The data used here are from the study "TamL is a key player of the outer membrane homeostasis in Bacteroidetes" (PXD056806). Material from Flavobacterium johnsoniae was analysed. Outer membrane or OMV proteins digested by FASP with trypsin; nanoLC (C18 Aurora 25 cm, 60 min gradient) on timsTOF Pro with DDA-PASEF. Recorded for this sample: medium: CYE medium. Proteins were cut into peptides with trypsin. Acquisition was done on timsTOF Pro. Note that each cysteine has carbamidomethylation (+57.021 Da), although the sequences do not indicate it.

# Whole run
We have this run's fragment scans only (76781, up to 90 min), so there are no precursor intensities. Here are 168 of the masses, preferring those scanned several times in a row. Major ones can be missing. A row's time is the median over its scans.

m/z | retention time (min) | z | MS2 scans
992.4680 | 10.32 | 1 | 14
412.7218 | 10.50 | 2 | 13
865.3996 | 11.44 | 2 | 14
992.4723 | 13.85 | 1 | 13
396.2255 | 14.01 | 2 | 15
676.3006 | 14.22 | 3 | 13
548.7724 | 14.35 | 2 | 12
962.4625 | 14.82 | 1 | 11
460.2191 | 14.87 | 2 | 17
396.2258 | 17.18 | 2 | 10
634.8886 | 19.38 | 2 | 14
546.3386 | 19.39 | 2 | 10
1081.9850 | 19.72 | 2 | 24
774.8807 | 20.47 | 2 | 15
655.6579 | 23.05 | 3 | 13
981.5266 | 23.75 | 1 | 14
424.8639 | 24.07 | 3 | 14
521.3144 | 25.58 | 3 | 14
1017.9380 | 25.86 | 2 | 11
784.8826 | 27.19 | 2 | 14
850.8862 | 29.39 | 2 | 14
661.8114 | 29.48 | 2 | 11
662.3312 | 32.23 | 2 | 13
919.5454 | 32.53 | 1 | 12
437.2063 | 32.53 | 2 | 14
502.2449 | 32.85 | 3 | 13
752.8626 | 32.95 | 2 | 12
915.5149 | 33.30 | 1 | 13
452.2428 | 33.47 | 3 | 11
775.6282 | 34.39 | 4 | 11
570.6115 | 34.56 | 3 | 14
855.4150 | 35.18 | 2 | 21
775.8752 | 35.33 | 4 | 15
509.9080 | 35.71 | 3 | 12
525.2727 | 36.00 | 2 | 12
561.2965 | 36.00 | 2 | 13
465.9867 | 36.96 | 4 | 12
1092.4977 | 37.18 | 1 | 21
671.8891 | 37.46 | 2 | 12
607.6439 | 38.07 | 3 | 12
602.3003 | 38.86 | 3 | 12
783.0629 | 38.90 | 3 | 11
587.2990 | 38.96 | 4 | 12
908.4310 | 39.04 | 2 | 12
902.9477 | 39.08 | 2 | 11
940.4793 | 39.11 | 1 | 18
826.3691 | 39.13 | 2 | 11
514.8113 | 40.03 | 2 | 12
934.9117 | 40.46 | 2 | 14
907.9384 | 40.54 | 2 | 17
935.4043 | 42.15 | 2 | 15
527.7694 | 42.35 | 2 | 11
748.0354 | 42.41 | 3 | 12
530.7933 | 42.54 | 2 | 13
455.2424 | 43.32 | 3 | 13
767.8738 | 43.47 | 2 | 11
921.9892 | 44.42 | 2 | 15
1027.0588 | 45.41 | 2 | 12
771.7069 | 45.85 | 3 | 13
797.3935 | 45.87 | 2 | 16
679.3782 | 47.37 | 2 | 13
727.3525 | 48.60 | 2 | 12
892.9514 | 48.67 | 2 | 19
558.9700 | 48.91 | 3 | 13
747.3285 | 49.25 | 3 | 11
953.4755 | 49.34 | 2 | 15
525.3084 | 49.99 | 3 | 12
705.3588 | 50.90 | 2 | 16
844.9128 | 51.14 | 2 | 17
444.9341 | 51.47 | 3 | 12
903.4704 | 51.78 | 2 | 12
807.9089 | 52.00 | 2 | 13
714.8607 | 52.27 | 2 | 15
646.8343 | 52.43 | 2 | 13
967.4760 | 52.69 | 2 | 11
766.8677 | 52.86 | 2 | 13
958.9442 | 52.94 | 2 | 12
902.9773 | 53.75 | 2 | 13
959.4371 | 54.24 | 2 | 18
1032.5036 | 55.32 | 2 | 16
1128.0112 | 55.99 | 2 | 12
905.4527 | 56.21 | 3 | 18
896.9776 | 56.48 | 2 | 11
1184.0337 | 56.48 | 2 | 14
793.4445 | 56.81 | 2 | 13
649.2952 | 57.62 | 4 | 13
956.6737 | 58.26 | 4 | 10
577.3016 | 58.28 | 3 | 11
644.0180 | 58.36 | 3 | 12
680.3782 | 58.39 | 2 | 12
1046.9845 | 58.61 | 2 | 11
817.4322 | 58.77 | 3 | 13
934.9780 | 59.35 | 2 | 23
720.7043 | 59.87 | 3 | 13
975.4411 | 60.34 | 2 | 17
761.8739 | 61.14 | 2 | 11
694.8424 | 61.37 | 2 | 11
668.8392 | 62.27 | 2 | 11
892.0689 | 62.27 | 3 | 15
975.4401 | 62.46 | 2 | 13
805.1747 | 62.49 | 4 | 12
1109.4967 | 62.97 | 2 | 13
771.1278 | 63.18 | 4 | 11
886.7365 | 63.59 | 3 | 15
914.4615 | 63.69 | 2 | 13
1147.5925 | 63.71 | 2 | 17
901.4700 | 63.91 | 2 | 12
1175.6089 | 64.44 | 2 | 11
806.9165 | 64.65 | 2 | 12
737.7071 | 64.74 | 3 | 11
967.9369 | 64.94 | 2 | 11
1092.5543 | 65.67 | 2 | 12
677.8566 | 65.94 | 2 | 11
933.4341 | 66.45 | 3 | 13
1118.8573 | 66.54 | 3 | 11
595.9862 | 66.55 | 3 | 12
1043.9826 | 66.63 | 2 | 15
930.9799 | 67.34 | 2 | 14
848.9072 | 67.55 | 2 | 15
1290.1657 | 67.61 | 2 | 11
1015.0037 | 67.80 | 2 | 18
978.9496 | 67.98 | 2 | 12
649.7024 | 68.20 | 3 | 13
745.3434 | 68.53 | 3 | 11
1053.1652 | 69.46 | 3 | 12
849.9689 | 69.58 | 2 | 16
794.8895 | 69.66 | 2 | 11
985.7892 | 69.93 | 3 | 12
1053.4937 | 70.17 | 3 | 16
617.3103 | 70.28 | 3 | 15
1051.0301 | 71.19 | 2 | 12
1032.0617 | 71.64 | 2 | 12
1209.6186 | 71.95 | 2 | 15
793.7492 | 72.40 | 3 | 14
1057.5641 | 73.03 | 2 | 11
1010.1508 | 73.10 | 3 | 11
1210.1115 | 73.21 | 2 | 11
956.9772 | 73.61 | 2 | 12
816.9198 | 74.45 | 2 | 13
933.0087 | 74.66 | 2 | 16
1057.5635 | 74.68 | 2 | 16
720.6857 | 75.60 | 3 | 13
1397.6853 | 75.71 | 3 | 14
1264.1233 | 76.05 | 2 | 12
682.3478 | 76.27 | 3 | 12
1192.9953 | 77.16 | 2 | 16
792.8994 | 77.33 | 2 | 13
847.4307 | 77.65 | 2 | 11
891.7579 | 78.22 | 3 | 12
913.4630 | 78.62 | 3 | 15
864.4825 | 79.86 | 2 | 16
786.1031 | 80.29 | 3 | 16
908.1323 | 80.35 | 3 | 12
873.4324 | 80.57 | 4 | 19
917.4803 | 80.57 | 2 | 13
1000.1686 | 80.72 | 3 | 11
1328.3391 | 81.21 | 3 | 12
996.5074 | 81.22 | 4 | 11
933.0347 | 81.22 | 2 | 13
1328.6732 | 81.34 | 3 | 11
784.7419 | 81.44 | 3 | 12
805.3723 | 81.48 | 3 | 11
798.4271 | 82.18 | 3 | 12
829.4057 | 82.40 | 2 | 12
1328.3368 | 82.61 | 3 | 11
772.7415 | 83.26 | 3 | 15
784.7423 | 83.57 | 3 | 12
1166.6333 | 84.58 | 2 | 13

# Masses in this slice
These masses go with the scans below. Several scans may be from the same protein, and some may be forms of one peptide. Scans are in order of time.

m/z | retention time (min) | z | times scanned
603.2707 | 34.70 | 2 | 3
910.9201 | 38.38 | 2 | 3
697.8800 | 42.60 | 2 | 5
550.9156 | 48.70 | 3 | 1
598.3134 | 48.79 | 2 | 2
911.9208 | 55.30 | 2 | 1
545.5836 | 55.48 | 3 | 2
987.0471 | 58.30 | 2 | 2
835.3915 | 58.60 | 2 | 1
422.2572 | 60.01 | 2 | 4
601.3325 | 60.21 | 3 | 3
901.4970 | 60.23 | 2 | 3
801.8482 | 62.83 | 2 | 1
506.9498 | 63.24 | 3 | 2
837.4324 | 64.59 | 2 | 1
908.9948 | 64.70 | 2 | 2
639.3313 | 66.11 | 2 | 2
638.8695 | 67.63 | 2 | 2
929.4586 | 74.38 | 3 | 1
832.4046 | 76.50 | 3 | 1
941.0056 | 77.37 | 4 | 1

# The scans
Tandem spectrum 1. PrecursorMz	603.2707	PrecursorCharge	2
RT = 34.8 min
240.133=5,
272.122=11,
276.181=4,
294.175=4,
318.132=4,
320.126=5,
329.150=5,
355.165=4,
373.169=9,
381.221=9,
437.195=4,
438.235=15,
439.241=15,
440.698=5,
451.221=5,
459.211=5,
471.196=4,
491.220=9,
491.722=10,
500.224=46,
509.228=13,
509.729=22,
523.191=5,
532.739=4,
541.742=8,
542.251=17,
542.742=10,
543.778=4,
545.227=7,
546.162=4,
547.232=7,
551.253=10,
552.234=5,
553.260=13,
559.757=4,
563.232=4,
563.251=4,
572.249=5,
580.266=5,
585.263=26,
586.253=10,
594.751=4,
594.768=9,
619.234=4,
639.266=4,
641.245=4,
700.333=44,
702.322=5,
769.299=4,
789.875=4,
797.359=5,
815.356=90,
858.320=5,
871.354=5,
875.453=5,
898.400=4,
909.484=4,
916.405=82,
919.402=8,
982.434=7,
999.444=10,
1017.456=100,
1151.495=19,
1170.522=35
Ion assignments: 294.18 is y(2) +FK | 381.22 is y(3) +S | 438.24 is y(4) +G | 553.26 is y(5) +D | 700.33 is y(6) +F | 815.36 is y(7) +D | 916.41 is y(8) +T | 1017.46 is y(9) +T | 509.23 is y(9)^2 | 559.76 is y(10)^2 +T | 797.36 is y(7)-18 | 898.40 is y(8)-18 | 999.44 is y(9)-18 | 500.22 is y(9)-18^2 | 272.12 is b(3)-18 | 373.17 is b(4)-18 | 594.75 is prec-17^2 | 318.13 is internal-TTD | 320.13 is internal-FDG
Best hit: STTTDFDGSFK (almost certain, 99%)

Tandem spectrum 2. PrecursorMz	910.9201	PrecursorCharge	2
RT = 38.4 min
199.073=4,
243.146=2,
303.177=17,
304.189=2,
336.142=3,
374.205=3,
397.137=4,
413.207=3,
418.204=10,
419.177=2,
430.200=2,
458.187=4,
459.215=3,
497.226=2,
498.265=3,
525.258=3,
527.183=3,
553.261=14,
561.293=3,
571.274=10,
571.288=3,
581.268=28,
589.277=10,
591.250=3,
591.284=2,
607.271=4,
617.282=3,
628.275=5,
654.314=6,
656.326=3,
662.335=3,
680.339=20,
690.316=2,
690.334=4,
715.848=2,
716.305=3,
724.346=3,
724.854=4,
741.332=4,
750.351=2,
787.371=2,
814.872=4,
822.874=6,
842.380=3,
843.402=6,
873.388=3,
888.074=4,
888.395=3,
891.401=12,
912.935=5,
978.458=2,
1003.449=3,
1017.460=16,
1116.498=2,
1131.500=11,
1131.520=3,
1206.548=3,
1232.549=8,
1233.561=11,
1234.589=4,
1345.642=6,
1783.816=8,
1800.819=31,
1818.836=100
Ion assignments: 303.18 is y(2) +QR | 418.20 is y(3) +D | 581.27 is y(4) +Y | 680.34 is y(5) +V | 843.40 is y(6) +Y | 1017.46 is y(8) +SS | 1131.50 is y(9) +N | 1232.55 is y(10) +T | 1345.64 is y(11) +L | 589.28 is b(6) | 690.33 is b(7) +T | 891.40 is b(9) +NS | 662.34 is y(5)-18 | 822.87 is y(14)-18^2 | 458.19 is b(5)-18 | 571.27 is b(6)-18 | 873.39 is b(9)-18 | 419.18 is internal-TSET | 1233.56 is y(10) isotope
Best hit: GTSETLTNSSYVYDQR (almost certain, 99%)

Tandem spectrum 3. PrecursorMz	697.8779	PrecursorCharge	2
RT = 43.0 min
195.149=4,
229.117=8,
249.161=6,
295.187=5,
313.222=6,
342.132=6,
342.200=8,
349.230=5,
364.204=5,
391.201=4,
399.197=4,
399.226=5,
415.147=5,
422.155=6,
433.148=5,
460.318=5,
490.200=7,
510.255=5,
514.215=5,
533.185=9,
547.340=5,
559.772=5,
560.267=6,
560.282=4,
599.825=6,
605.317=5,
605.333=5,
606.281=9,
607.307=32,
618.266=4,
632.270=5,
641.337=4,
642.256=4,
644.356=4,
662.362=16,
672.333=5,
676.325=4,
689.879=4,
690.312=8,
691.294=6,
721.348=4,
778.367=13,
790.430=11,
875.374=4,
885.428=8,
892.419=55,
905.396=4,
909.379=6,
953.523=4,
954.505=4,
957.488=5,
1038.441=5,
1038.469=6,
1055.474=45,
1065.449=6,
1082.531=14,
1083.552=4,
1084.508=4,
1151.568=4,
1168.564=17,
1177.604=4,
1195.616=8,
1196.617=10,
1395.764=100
Ion assignments: 460.32 is y(4) | 547.34 is y(5) +S | 790.43 is y(7) +EN | 1082.53 is y(9) +EY | 1195.62 is y(10) +L | 662.36 is y(11)^2 +K | 313.22 is b(3) +AKL | 605.33 is b(5) +EY | 644.36 is y(6)-17 | 1177.60 is y(10)-18 | 559.77 is b(10)-17^2 | 1196.62 is y(10) isotope
Best hit: AKLEYENSLSLK (highly likely, 90%)
Further peaks fit a co-eluting peptide: DILYNGNPAYEK, charge 2, m/z 698.84; its peaks: 229.12 is b(2) | 342.20 is b(3) | 510.26 is y(4) | 607.31 is y(5) | 676.33 is b(6) | 721.35 is y(6) | 778.37 is y(7) | 892.42 is y(8) | 1055.47 is y(9) | 1168.56 is y(10)

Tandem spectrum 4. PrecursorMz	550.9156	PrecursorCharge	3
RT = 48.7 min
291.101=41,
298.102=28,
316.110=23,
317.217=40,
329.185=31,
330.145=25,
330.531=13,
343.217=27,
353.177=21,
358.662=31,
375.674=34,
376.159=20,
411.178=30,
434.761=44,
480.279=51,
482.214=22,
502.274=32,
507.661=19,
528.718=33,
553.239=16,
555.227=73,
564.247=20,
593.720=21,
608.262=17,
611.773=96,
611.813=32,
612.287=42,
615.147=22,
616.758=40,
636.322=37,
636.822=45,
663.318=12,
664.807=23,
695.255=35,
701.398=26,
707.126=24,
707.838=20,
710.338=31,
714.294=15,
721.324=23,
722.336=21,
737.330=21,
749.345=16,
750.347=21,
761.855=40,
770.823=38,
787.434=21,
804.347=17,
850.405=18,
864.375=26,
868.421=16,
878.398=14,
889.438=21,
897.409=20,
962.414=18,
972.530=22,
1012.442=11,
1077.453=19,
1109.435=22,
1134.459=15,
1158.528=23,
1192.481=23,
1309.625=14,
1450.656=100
Ion assignments: 317.22 is y(3) +GIK | 710.34 is y(6) +DYD | 962.41 is y(8) +DH | 1109.44 is y(9) +M[+15.9949] | 555.23 is y(9)^2 | 611.77 is y(10)^2 +L | 1450.66 is y(12) +DL | 316.11 is b(3) +EAD | 804.35 is b(7) | 528.72 is b(9)^2 +HD | 298.10 is b(3)-18
Best hit: EADLLM[+15.9949]DHDYDGIK (almost certain, 98%)

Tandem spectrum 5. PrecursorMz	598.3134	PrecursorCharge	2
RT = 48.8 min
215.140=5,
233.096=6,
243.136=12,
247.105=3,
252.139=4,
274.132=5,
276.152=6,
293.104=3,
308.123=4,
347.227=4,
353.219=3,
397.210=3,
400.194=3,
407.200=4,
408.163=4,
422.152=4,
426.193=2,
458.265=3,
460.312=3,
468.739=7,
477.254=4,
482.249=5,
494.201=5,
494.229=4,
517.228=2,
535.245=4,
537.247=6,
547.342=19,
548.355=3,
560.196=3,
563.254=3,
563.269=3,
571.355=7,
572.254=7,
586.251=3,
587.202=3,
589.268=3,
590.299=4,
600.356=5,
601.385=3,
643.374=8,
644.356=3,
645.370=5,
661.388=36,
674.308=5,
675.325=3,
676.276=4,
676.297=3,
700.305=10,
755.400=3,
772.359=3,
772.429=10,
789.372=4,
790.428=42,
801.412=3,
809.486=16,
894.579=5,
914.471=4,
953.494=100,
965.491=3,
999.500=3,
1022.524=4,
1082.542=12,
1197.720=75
Compared with scan 3, this peptide measures about 199.13 Da lighter. The peaks in common include scan 3's y(4), y(5), y(7) and y(9).
Ion assignments: 347.23 is y(3) +SLK | 460.31 is y(4) +L | 547.34 is y(5) +S | 661.39 is y(6) +N | 790.43 is y(7) +E | 953.49 is y(8) +Y | 477.25 is y(8)^2 | 1082.54 is y(9) +E | 243.14 is b(2) +LE | 535.25 is b(4) +YE | 643.37 is y(6)-18 | 644.36 is y(6)-17 | 772.43 is y(7)-18 | 468.74 is y(8)-17^2 | 517.23 is b(4)-18 | 215.14 is a(2)
Best hit: LEYENSLSLK (almost certain, 99%)

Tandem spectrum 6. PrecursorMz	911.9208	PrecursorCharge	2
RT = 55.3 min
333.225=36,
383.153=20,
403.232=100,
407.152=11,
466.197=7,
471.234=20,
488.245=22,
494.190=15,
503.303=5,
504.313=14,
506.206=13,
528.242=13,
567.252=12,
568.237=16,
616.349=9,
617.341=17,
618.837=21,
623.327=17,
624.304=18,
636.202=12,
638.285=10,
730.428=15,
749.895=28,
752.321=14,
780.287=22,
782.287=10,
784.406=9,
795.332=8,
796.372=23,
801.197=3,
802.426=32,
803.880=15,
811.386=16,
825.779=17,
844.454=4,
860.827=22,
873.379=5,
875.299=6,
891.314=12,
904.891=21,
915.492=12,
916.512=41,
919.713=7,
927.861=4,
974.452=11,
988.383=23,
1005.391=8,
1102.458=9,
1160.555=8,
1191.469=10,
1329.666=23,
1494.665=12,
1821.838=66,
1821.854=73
Ion assignments: 403.23 is y(4) | 616.35 is y(6) +NV | 802.43 is y(7) +W | 1329.67 is y(12) | 494.19 is b(4) | 780.29 is b(7) +GDN | 891.31 is b(8)-17 | 466.20 is a(4)
Best hit: SDYQGDNQIWNVAQGK (highly likely, 90%)

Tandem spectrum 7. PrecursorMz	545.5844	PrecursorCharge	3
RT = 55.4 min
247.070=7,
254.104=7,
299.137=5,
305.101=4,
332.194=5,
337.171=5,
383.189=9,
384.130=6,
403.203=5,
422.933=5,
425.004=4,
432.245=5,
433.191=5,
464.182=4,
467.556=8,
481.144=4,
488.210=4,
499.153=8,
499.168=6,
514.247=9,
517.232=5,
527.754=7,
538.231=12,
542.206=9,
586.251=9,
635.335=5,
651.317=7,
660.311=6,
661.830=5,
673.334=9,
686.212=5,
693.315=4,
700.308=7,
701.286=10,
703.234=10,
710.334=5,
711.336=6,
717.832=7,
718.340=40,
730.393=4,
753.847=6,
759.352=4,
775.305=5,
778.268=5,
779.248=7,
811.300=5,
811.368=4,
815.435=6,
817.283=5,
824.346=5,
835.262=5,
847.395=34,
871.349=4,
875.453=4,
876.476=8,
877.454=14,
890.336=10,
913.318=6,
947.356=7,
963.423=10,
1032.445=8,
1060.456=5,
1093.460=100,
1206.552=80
Ion assignments: 432.25 is y(4) | 710.33 is y(6) +DY | 847.40 is y(7) +H | 1093.46 is y(9) +MD | 1206.55 is y(10) +L | 660.31 is y(11)^2 +L | 717.83 is y(12)^2 +D | 693.32 is y(6)-17 | 538.23 is y(9)-18^2 | 651.32 is y(11)-18^2 | 384.13 is internal-MDH
Best hit: EADLLMDHDYDGIK (almost certain, 99%)

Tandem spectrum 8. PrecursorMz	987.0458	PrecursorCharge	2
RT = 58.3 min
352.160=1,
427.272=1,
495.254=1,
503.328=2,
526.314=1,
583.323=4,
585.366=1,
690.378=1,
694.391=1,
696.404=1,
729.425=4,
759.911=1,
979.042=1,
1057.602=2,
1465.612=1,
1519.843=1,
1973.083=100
Ion assignments: 503.33 is y(4) | 729.43 is y(6) +PE | 1057.60 is y(9) +TLN | 759.91 is y(13)^2 | 583.32 is b(5) | 696.40 is b(6) +L | 1973.08 is prec
Best hit: IQNVQLGYTLNPEISKR (highly likely, 90%)

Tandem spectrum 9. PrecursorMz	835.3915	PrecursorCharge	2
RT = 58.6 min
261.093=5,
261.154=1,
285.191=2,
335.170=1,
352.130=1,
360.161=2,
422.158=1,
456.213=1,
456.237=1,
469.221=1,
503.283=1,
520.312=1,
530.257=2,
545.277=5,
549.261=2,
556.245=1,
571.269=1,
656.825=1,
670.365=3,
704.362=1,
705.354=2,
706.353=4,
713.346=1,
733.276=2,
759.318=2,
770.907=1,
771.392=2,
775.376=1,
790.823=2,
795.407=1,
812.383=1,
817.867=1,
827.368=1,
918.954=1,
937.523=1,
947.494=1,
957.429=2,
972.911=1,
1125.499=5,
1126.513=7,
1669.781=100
Ion assignments: 530.26 is y(4) | 1125.50 is y(9) | 705.35 is y(12)^2 +VGK | 261.09 is b(2) +ME | 360.16 is b(3) +V | 545.28 is b(5) +GK | 812.38 is b(8)-18 | 1669.78 is prec
Best hit: MEVGKPMGYFYGYK (highly likely, 90%)

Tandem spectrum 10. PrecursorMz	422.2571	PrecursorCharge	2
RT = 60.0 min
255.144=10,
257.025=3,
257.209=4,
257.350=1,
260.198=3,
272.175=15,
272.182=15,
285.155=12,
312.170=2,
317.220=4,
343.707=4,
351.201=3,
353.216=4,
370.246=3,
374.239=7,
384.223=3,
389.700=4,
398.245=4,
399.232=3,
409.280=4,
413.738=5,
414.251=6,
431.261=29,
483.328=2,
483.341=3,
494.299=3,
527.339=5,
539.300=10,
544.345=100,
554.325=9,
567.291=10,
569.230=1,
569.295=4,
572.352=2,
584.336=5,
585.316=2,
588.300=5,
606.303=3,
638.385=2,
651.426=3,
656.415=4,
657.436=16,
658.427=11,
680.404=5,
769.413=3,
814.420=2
Ion assignments: 260.20 is y(2) +IK | 317.22 is y(3) +G | 374.24 is y(4) +G | 431.26 is y(5) +G | 544.35 is y(6) +L | 657.44 is y(7) +I | 272.18 is a(2) | 413.74 is prec-17^2 | 285.16 is internal-LGGG
Best hit: WILGGGIK (almost certain, 99%)

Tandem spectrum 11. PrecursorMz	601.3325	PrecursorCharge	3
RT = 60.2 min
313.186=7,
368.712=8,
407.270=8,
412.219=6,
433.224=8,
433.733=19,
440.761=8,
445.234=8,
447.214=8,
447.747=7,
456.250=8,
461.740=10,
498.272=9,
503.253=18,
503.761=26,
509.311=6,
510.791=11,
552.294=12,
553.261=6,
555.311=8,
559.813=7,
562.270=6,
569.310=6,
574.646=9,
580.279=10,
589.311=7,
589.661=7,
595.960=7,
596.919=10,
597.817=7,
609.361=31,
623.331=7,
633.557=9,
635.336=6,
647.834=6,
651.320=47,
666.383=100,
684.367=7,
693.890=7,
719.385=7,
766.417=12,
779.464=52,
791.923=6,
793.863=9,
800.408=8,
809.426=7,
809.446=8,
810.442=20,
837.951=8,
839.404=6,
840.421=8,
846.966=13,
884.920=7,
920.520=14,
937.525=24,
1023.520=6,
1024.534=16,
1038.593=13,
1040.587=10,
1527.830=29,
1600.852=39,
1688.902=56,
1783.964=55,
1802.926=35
Ion assignments: 407.27 is y(3) +IFK | 609.36 is y(5) +TT | 666.38 is y(6) +G | 779.46 is y(7) +I | 440.76 is y(8)^2 +T | 937.53 is y(9) +G | 1038.59 is y(10) +T | 809.43 is y(15)^2 | 1688.90 is y(16) +A | 313.19 is b(3) +IAQ | 651.32 is b(6) +SHN | 433.22 is b(8)^2 +IT | 461.74 is b(9)^2 +G | 1023.52 is b(10) +T | 647.83 is b(13)^2 +IGT | 920.52 is y(9)-17 | 510.79 is y(10)-18^2 | 1600.85 is y(15)-17 | 503.25 is b(10)-18^2
Best hit: IAQSHNITGTIGTTIFK (almost certain, 99%)

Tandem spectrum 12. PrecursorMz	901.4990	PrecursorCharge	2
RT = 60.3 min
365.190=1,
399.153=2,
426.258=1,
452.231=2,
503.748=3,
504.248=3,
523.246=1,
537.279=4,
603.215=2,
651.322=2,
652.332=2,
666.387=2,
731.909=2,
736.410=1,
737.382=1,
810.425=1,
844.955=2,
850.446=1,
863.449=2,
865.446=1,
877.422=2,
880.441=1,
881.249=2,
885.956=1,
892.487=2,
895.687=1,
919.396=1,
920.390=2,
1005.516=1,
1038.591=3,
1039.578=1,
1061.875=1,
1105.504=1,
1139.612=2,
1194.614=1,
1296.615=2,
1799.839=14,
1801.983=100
The same neutral mass as scan 11, at another charge and at about the same time. Recurring here: scan 11's b(6), y(6) and y(10).
Ion assignments: 666.39 is y(6) | 1038.59 is y(10) | 844.96 is y(16)^2 | 537.28 is b(5) | 651.32 is b(6) +N | 865.45 is b(8) +IT | 736.41 is y(14)-18^2 | 1005.52 is b(10)-18 | 503.75 is b(10)-17^2 | 892.49 is prec-18^2 | 1801.98 is prec
Best hit: IAQSHNITGTIGTTIFK (highly likely, 90%)

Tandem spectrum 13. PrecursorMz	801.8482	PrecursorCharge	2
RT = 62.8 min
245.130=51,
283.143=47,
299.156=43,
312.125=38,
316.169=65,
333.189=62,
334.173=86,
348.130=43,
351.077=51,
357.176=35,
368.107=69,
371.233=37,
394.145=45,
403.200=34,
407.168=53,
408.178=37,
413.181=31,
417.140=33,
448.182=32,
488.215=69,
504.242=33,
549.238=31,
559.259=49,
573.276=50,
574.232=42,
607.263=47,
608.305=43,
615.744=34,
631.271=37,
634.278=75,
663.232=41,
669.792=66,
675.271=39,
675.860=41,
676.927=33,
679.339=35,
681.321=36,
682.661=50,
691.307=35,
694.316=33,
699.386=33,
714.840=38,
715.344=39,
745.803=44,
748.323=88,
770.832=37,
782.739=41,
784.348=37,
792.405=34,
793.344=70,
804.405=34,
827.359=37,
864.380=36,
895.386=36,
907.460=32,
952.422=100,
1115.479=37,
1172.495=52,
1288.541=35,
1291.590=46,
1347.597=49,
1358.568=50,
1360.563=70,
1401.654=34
Ion assignments: 333.19 is y(2) +WK | 634.28 is y(5) +EGD | 691.31 is y(6) +G | 748.32 is y(7) +G | 895.39 is y(8) +F | 952.42 is y(9) +G | 1115.48 is y(10) +Y | 1172.50 is y(11) +G | 1358.57 is y(13) +AD | 245.13 is b(2) +LM | 316.17 is b(3) +A | 488.22 is b(5) +DG | 549.24 is y(10)-18^2 | 413.18 is b(4)-18 | 793.34 is prec-17^2
Best hit: LMADGYGFGGEGDWK (almost certain, 99%)

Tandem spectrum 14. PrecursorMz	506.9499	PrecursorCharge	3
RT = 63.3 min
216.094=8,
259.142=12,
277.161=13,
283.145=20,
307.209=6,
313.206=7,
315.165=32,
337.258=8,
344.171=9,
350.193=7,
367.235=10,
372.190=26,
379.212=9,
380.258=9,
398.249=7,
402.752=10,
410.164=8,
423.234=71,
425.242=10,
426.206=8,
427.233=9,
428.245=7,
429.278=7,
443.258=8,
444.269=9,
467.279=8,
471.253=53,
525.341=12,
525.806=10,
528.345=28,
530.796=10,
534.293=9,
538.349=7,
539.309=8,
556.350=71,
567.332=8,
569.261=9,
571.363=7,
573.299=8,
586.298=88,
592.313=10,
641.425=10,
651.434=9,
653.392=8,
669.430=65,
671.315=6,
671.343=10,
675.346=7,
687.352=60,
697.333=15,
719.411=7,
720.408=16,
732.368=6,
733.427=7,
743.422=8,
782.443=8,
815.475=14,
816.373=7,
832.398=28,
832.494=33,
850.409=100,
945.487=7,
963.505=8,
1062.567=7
Ion assignments: 423.23 is y(3) +FTR | 586.30 is y(4) +Y | 687.35 is y(5) +T | 344.17 is y(5)^2 | 850.41 is y(6) +Y | 963.51 is y(7) +I | 1062.57 is y(8) +V | 556.35 is b(5) | 669.43 is b(6) +I | 832.49 is b(7) +Y | 467.28 is b(8)^2 +T | 259.14 is y(2)-17 | 569.26 is y(4)-17 | 832.40 is y(6)-18 | 945.49 is y(7)-18 | 539.31 is b(5)-17 | 815.48 is b(7)-17 | 315.17 is internal-TNV
Best hit: LKTNVIYTYFTR (almost certain, 99%)

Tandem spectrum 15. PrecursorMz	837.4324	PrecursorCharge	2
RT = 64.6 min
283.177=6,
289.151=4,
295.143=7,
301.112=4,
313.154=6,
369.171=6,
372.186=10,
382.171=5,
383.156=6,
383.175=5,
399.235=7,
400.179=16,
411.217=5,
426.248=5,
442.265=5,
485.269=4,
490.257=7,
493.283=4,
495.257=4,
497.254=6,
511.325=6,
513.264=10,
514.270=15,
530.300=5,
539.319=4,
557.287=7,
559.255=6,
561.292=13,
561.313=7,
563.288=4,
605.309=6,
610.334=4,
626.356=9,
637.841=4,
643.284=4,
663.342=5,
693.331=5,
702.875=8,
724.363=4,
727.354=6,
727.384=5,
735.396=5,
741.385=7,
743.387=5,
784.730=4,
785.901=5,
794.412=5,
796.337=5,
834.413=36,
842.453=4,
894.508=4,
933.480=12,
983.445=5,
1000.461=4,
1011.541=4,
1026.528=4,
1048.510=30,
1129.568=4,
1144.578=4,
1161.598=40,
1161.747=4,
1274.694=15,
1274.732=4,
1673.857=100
Ion assignments: 490.26 is y(5) | 561.29 is y(6) +A | 834.41 is y(8) +CL | 933.48 is y(9) +V | 1048.51 is y(10) +D | 1161.60 is y(11) +L | 1274.69 is y(12) +I | 637.84 is y(12)^2 | 400.18 is b(4) | 513.26 is b(5) +I | 626.36 is b(6) +L | 741.39 is b(7) +D | 1000.46 is b(9) +VC | 1144.58 is y(11)-17 | 382.17 is b(4)-18 | 383.16 is b(4)-17 | 495.26 is b(5)-18 | 724.36 is b(7)-17 | 983.45 is b(9)-17 | 372.19 is a(4) | 485.27 is a(5) | 1673.86 is prec | 442.27 is internal-SQIL | 539.32 is internal-PSQIL
Best hit: SPSQILDVCLAANSAK (almost certain, 99%)

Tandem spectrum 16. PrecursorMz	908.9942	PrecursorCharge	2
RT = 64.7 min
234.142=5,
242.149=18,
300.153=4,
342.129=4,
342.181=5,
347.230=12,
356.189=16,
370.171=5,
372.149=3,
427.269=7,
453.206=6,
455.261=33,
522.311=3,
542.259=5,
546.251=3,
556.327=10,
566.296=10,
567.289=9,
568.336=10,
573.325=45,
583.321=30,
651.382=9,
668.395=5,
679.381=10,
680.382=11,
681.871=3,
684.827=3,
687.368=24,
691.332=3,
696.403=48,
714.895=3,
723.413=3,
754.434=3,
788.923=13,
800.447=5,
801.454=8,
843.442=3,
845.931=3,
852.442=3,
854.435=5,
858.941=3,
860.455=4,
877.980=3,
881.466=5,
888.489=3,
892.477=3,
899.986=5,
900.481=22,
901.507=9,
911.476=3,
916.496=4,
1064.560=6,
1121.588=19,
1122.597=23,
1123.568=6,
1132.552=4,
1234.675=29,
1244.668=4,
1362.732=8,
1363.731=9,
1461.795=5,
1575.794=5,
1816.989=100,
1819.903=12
Compared with scan 8, the neutral mass is about 156.10 Da lighter. The peaks in common include scan 8's b(5) and b(6). Moved by the same mass, divided by the ion's charge: scan 8's y(4) to 347.23 (y(3) here), y(6) to 573.33 (y(5) here), y(9) to 901.51 (y(8) here), y(13)^2 to 681.87 (y(12)^2 here).
Ion assignments: 234.14 is y(2) +SK | 347.23 is y(3) +I | 573.33 is y(5) +PE | 687.37 is y(6) +N | 800.45 is y(7) +L | 901.51 is y(8) +T | 1064.56 is y(9) +Y | 1121.59 is y(10) +G | 1234.68 is y(11) +L | 1362.73 is y(12) +Q | 681.87 is y(12)^2 | 1461.80 is y(13) +V | 852.44 is y(15)^2 +QN | 242.15 is b(2) +IQ | 356.19 is b(3) +N | 455.26 is b(4) +V | 583.32 is b(5) +Q | 696.40 is b(6) +L | 916.50 is b(8) +GY | 1244.67 is b(11) +TLN | 843.44 is y(15)-18^2 | 566.30 is b(5)-17 | 679.38 is b(6)-17 | 427.27 is a(4) | 888.49 is a(8) | 899.99 is prec-18^2 | 900.48 is prec-17^2 | 1816.99 is prec | 1122.60 is y(10) isotope | 1363.73 is y(12) isotope
Best hit: IQNVQLGYTLNPEISK (almost certain, 99%)

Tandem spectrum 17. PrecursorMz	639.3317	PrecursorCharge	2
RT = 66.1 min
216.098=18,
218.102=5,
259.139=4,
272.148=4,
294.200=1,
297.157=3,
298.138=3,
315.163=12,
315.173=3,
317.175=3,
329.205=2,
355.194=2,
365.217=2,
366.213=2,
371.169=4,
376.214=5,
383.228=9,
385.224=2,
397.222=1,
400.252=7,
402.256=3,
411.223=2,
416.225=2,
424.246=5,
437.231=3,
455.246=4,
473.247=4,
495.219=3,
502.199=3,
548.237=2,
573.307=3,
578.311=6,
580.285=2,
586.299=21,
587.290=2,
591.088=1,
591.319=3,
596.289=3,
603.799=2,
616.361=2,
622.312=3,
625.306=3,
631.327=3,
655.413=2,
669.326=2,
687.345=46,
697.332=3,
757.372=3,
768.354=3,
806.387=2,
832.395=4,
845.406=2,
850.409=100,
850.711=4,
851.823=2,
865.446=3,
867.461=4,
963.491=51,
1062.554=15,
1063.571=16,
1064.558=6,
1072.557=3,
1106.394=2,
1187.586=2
Relative to scan 14, this peptide measures about 241.18 Da lighter. The peaks in common include that scan's y(4), y(5), y(6), y(7) and y(8). Shifted by that mass: that scan's b(5) to 315.16 (b(3) here), b(7) to 591.32 (b(5) here).
Ion assignments: 586.30 is y(4) | 687.35 is y(5) +T | 850.41 is y(6) +Y | 963.49 is y(7) +I | 1062.55 is y(8) +V | 216.10 is b(2) +TN | 315.16 is b(3) +V | 591.32 is b(5) +IY | 259.14 is y(2)-17 | 669.33 is y(5)-18 | 832.40 is y(6)-18 | 473.25 is y(7)-18^2 | 580.29 is y(9)-17^2 | 297.16 is b(3)-18 | 298.14 is b(3)-17 | 411.22 is b(4)-17 | 573.31 is b(5)-18
Best hit: TNVIYTYFTR (almost certain, 99%)

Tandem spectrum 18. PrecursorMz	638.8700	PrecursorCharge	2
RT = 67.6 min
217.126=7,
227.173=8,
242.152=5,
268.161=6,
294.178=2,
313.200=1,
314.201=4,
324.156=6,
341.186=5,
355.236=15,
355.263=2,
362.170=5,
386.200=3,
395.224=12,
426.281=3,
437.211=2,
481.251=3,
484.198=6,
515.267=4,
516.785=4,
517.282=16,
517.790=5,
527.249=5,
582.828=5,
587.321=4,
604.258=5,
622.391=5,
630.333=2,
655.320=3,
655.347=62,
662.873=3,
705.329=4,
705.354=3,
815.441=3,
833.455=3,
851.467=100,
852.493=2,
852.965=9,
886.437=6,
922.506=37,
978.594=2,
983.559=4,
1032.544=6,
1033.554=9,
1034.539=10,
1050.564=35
Ion assignments: 294.18 is y(2) +FK | 395.22 is y(3) +T | 655.35 is y(5) +PY | 851.47 is y(7) +PV | 922.51 is y(8) +A | 1050.56 is y(9) +Q | 227.17 is b(2) +LL | 355.24 is b(3) +Q | 622.39 is b(6) +APV | 983.56 is b(9) +PYT | 833.46 is y(7)-18 | 1032.54 is y(9)-18 | 516.79 is y(9)-18^2 | 242.15 is internal-LQ | 362.17 is internal-PYT
Best hit: LLQAPVPYTFK (almost certain, 99%)

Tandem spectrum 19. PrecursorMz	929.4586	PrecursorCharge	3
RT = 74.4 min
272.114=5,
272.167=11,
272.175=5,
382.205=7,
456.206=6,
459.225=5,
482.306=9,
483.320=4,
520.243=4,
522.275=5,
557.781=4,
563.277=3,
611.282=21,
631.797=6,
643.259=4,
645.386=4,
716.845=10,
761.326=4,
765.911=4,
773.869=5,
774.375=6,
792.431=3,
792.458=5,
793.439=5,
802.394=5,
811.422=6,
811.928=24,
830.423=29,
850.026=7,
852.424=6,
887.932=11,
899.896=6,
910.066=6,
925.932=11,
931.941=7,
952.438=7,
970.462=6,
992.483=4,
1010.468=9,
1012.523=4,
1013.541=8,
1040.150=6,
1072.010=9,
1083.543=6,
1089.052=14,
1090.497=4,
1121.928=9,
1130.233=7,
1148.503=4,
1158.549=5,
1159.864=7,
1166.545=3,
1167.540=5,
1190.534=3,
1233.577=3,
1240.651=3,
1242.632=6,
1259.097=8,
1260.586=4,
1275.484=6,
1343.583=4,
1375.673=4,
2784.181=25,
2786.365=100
Ion assignments: 272.18 is y(2) +PR | 482.31 is y(4) +PI | 792.43 is y(6) +FY | 1012.52 is y(8) +YG | 1240.65 is y(10) +ID | 811.42 is y(15)^2 | 611.28 is b(5) | 631.80 is b(13)^2 | 1375.67 is b(14) +I | 716.85 is b(15)^2 +G | 773.87 is b(17)^2 +GG | 830.42 is b(18)^2 +I | 887.93 is b(19)^2 +D | 1148.50 is b(12)-17 | 2786.37 is prec | 774.38 is b(17)^2 isotope
Best hit: YKGFDPGASNGAPIGGGIDYGFYPIPR (highly likely, 90%)

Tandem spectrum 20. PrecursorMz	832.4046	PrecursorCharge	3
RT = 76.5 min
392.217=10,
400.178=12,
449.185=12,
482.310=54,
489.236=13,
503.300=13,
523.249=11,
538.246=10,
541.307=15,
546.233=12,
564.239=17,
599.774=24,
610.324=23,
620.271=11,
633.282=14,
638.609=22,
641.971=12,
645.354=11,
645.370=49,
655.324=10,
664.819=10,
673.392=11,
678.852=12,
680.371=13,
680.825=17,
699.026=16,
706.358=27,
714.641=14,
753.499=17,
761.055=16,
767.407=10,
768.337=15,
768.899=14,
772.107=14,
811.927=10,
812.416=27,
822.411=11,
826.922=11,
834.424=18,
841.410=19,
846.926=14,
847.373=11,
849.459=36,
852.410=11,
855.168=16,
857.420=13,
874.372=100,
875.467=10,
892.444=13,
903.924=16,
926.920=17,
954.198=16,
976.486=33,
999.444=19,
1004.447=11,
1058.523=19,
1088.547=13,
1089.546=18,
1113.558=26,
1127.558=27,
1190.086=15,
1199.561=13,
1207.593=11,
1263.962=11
Ion assignments: 482.31 is y(4) | 645.37 is y(5) +Y | 849.46 is y(7) +GF | 1127.56 is y(9) +DY | 706.36 is y(13)^2 | 875.47 is y(17)^2 | 1088.55 is y(22)^2 | 874.37 is b(10)
Best hit: GFDPGASNGAPIGGGIDYGFYPIPR (highly likely, 90%)

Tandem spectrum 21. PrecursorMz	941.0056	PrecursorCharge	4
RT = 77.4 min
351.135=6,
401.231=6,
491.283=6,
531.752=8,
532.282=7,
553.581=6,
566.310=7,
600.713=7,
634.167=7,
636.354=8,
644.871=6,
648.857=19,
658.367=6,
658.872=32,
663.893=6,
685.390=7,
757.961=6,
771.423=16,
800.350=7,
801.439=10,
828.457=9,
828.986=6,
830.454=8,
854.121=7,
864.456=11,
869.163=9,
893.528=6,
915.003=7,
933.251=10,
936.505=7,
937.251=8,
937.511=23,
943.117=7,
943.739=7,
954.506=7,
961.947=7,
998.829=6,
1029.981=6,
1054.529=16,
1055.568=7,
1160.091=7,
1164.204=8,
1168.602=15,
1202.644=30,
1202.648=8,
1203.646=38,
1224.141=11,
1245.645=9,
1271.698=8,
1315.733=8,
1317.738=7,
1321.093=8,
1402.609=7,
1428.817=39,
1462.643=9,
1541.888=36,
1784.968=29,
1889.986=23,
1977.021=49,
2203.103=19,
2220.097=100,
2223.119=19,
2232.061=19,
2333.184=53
Ion assignments: 491.28 is y(5) | 801.44 is y(8) +PNV | 401.23 is y(8)^2 | 1271.70 is y(12) | 636.35 is y(12)^2 | 771.42 is y(15)^2 +GGR | 1889.99 is y(18) +YAN | 1977.02 is y(19) +S | 2220.10 is y(21) +NE | 2333.18 is y(22) +L | 566.31 is b(10)^2 | 1202.64 is b(11) +A | 1315.73 is b(12) +L | 658.37 is b(12)^2 | 1428.82 is b(13) +L | 1541.89 is b(14) +L | 828.46 is b(15)^2 +N | 1784.97 is b(16) +E | 936.51 is b(17)^2 +S | 1245.65 is b(23)^2 | 2203.10 is b(20)-17 | 1203.65 is b(11) isotope
Best hit: KLPTLNATEYALLLNESYANGGRPLPYPNVSSLGK (highly likely, 90%)

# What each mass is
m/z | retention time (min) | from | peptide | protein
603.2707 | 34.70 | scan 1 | STTTDFDGSFK | SusC-like TonB-dependent receptor (A5FH56)
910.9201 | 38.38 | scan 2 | GTSETLTNSSYVYDQR | SusC-like TonB-dependent receptor (A5FH56)
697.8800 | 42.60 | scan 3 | AKLEYENSLSLK | Cytochrome c oxidase cbb3-type subunit 3 (A0A1M7BGB3)
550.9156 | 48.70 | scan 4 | EADLLM[+15.9949]DHDYDGIK | Cytochrome c oxidase cbb3-type subunit 3 (A0A1M7BGB3)
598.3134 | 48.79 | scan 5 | LEYENSLSLK | Cytochrome c oxidase cbb3-type subunit 3 (A0A1M7BGB3)
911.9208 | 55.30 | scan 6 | SDYQGDNQIWNVAQGK | Regulatory protein, luxR family (A0A1M5M6G2)
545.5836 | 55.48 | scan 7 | EADLLMDHDYDGIK | Cytochrome c oxidase cbb3-type subunit 3 (A0A1M7BGB3)
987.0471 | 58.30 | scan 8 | IQNVQLGYTLNPEISKR | SusC-like TonB-dependent receptor (A5FH56)
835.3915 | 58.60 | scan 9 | MEVGKPMGYFYGYK | SusC-like TonB-dependent receptor (A5FH56)
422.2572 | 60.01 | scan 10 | WILGGGIK | Cytochrome c oxidase cbb3-type subunit 3 (A0A1M7BGB3)
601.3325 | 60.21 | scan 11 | IAQSHNITGTIGTTIFK | SusC-like TonB-dependent receptor (A5FH56)
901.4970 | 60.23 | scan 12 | IAQSHNITGTIGTTIFK | SusC-like TonB-dependent receptor (A5FH56)
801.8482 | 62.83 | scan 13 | LMADGYGFGGEGDWK | araA
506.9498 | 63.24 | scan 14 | LKTNVIYTYFTR | SusC-like TonB-dependent receptor (A5FH56)
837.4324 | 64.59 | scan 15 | SPSQILDVCLAANSAK | araA
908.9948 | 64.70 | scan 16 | IQNVQLGYTLNPEISK | SusC-like TonB-dependent receptor (A5FH56)
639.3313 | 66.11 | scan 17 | TNVIYTYFTR | SusC-like TonB-dependent receptor (A5FH56)
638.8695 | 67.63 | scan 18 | LLQAPVPYTFK | Starch-binding associating with outer membrane (A0A1M5JHB5)
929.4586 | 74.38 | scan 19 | YKGFDPGASNGAPIGGGIDYGFYPIPR | SusC-like TonB-dependent receptor (A5FH56)
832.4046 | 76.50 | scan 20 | GFDPGASNGAPIGGGIDYGFYPIPR | SusC-like TonB-dependent receptor (A5FH56)
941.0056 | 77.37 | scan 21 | KLPTLNATEYALLLNESYANGGRPLPYPNVSSLGK | SusC-like TonB-dependent receptor (A5FH56)

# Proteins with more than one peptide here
- Scans 1, 2, 8, 9, 11, 12, 14, 16, 17, 19, 20 and 21: 11 peptides of SusC-like TonB-dependent receptor (Fjoh_2431, A5FH56). These scans cover residues 49-59, 245-279, 348-359, 494-510, 538-553, 787-800, 938-954 and 975-1001 of its 1011 residues.
- Scans 3, 4, 5, 7 and 10: 4 peptides of Cytochrome c oxidase cbb3-type subunit 3 (SAMN05444388_105283, A0A1M7BGB3). These scans cover residues 75-86, 107-120 and 228-235 of its 313 residues.
- Scans 13 and 15: 2 peptides of L-arabinose isomerase (araA, A5FKW3). These scans cover residues 56-71 and 296-310 of its 502 residues.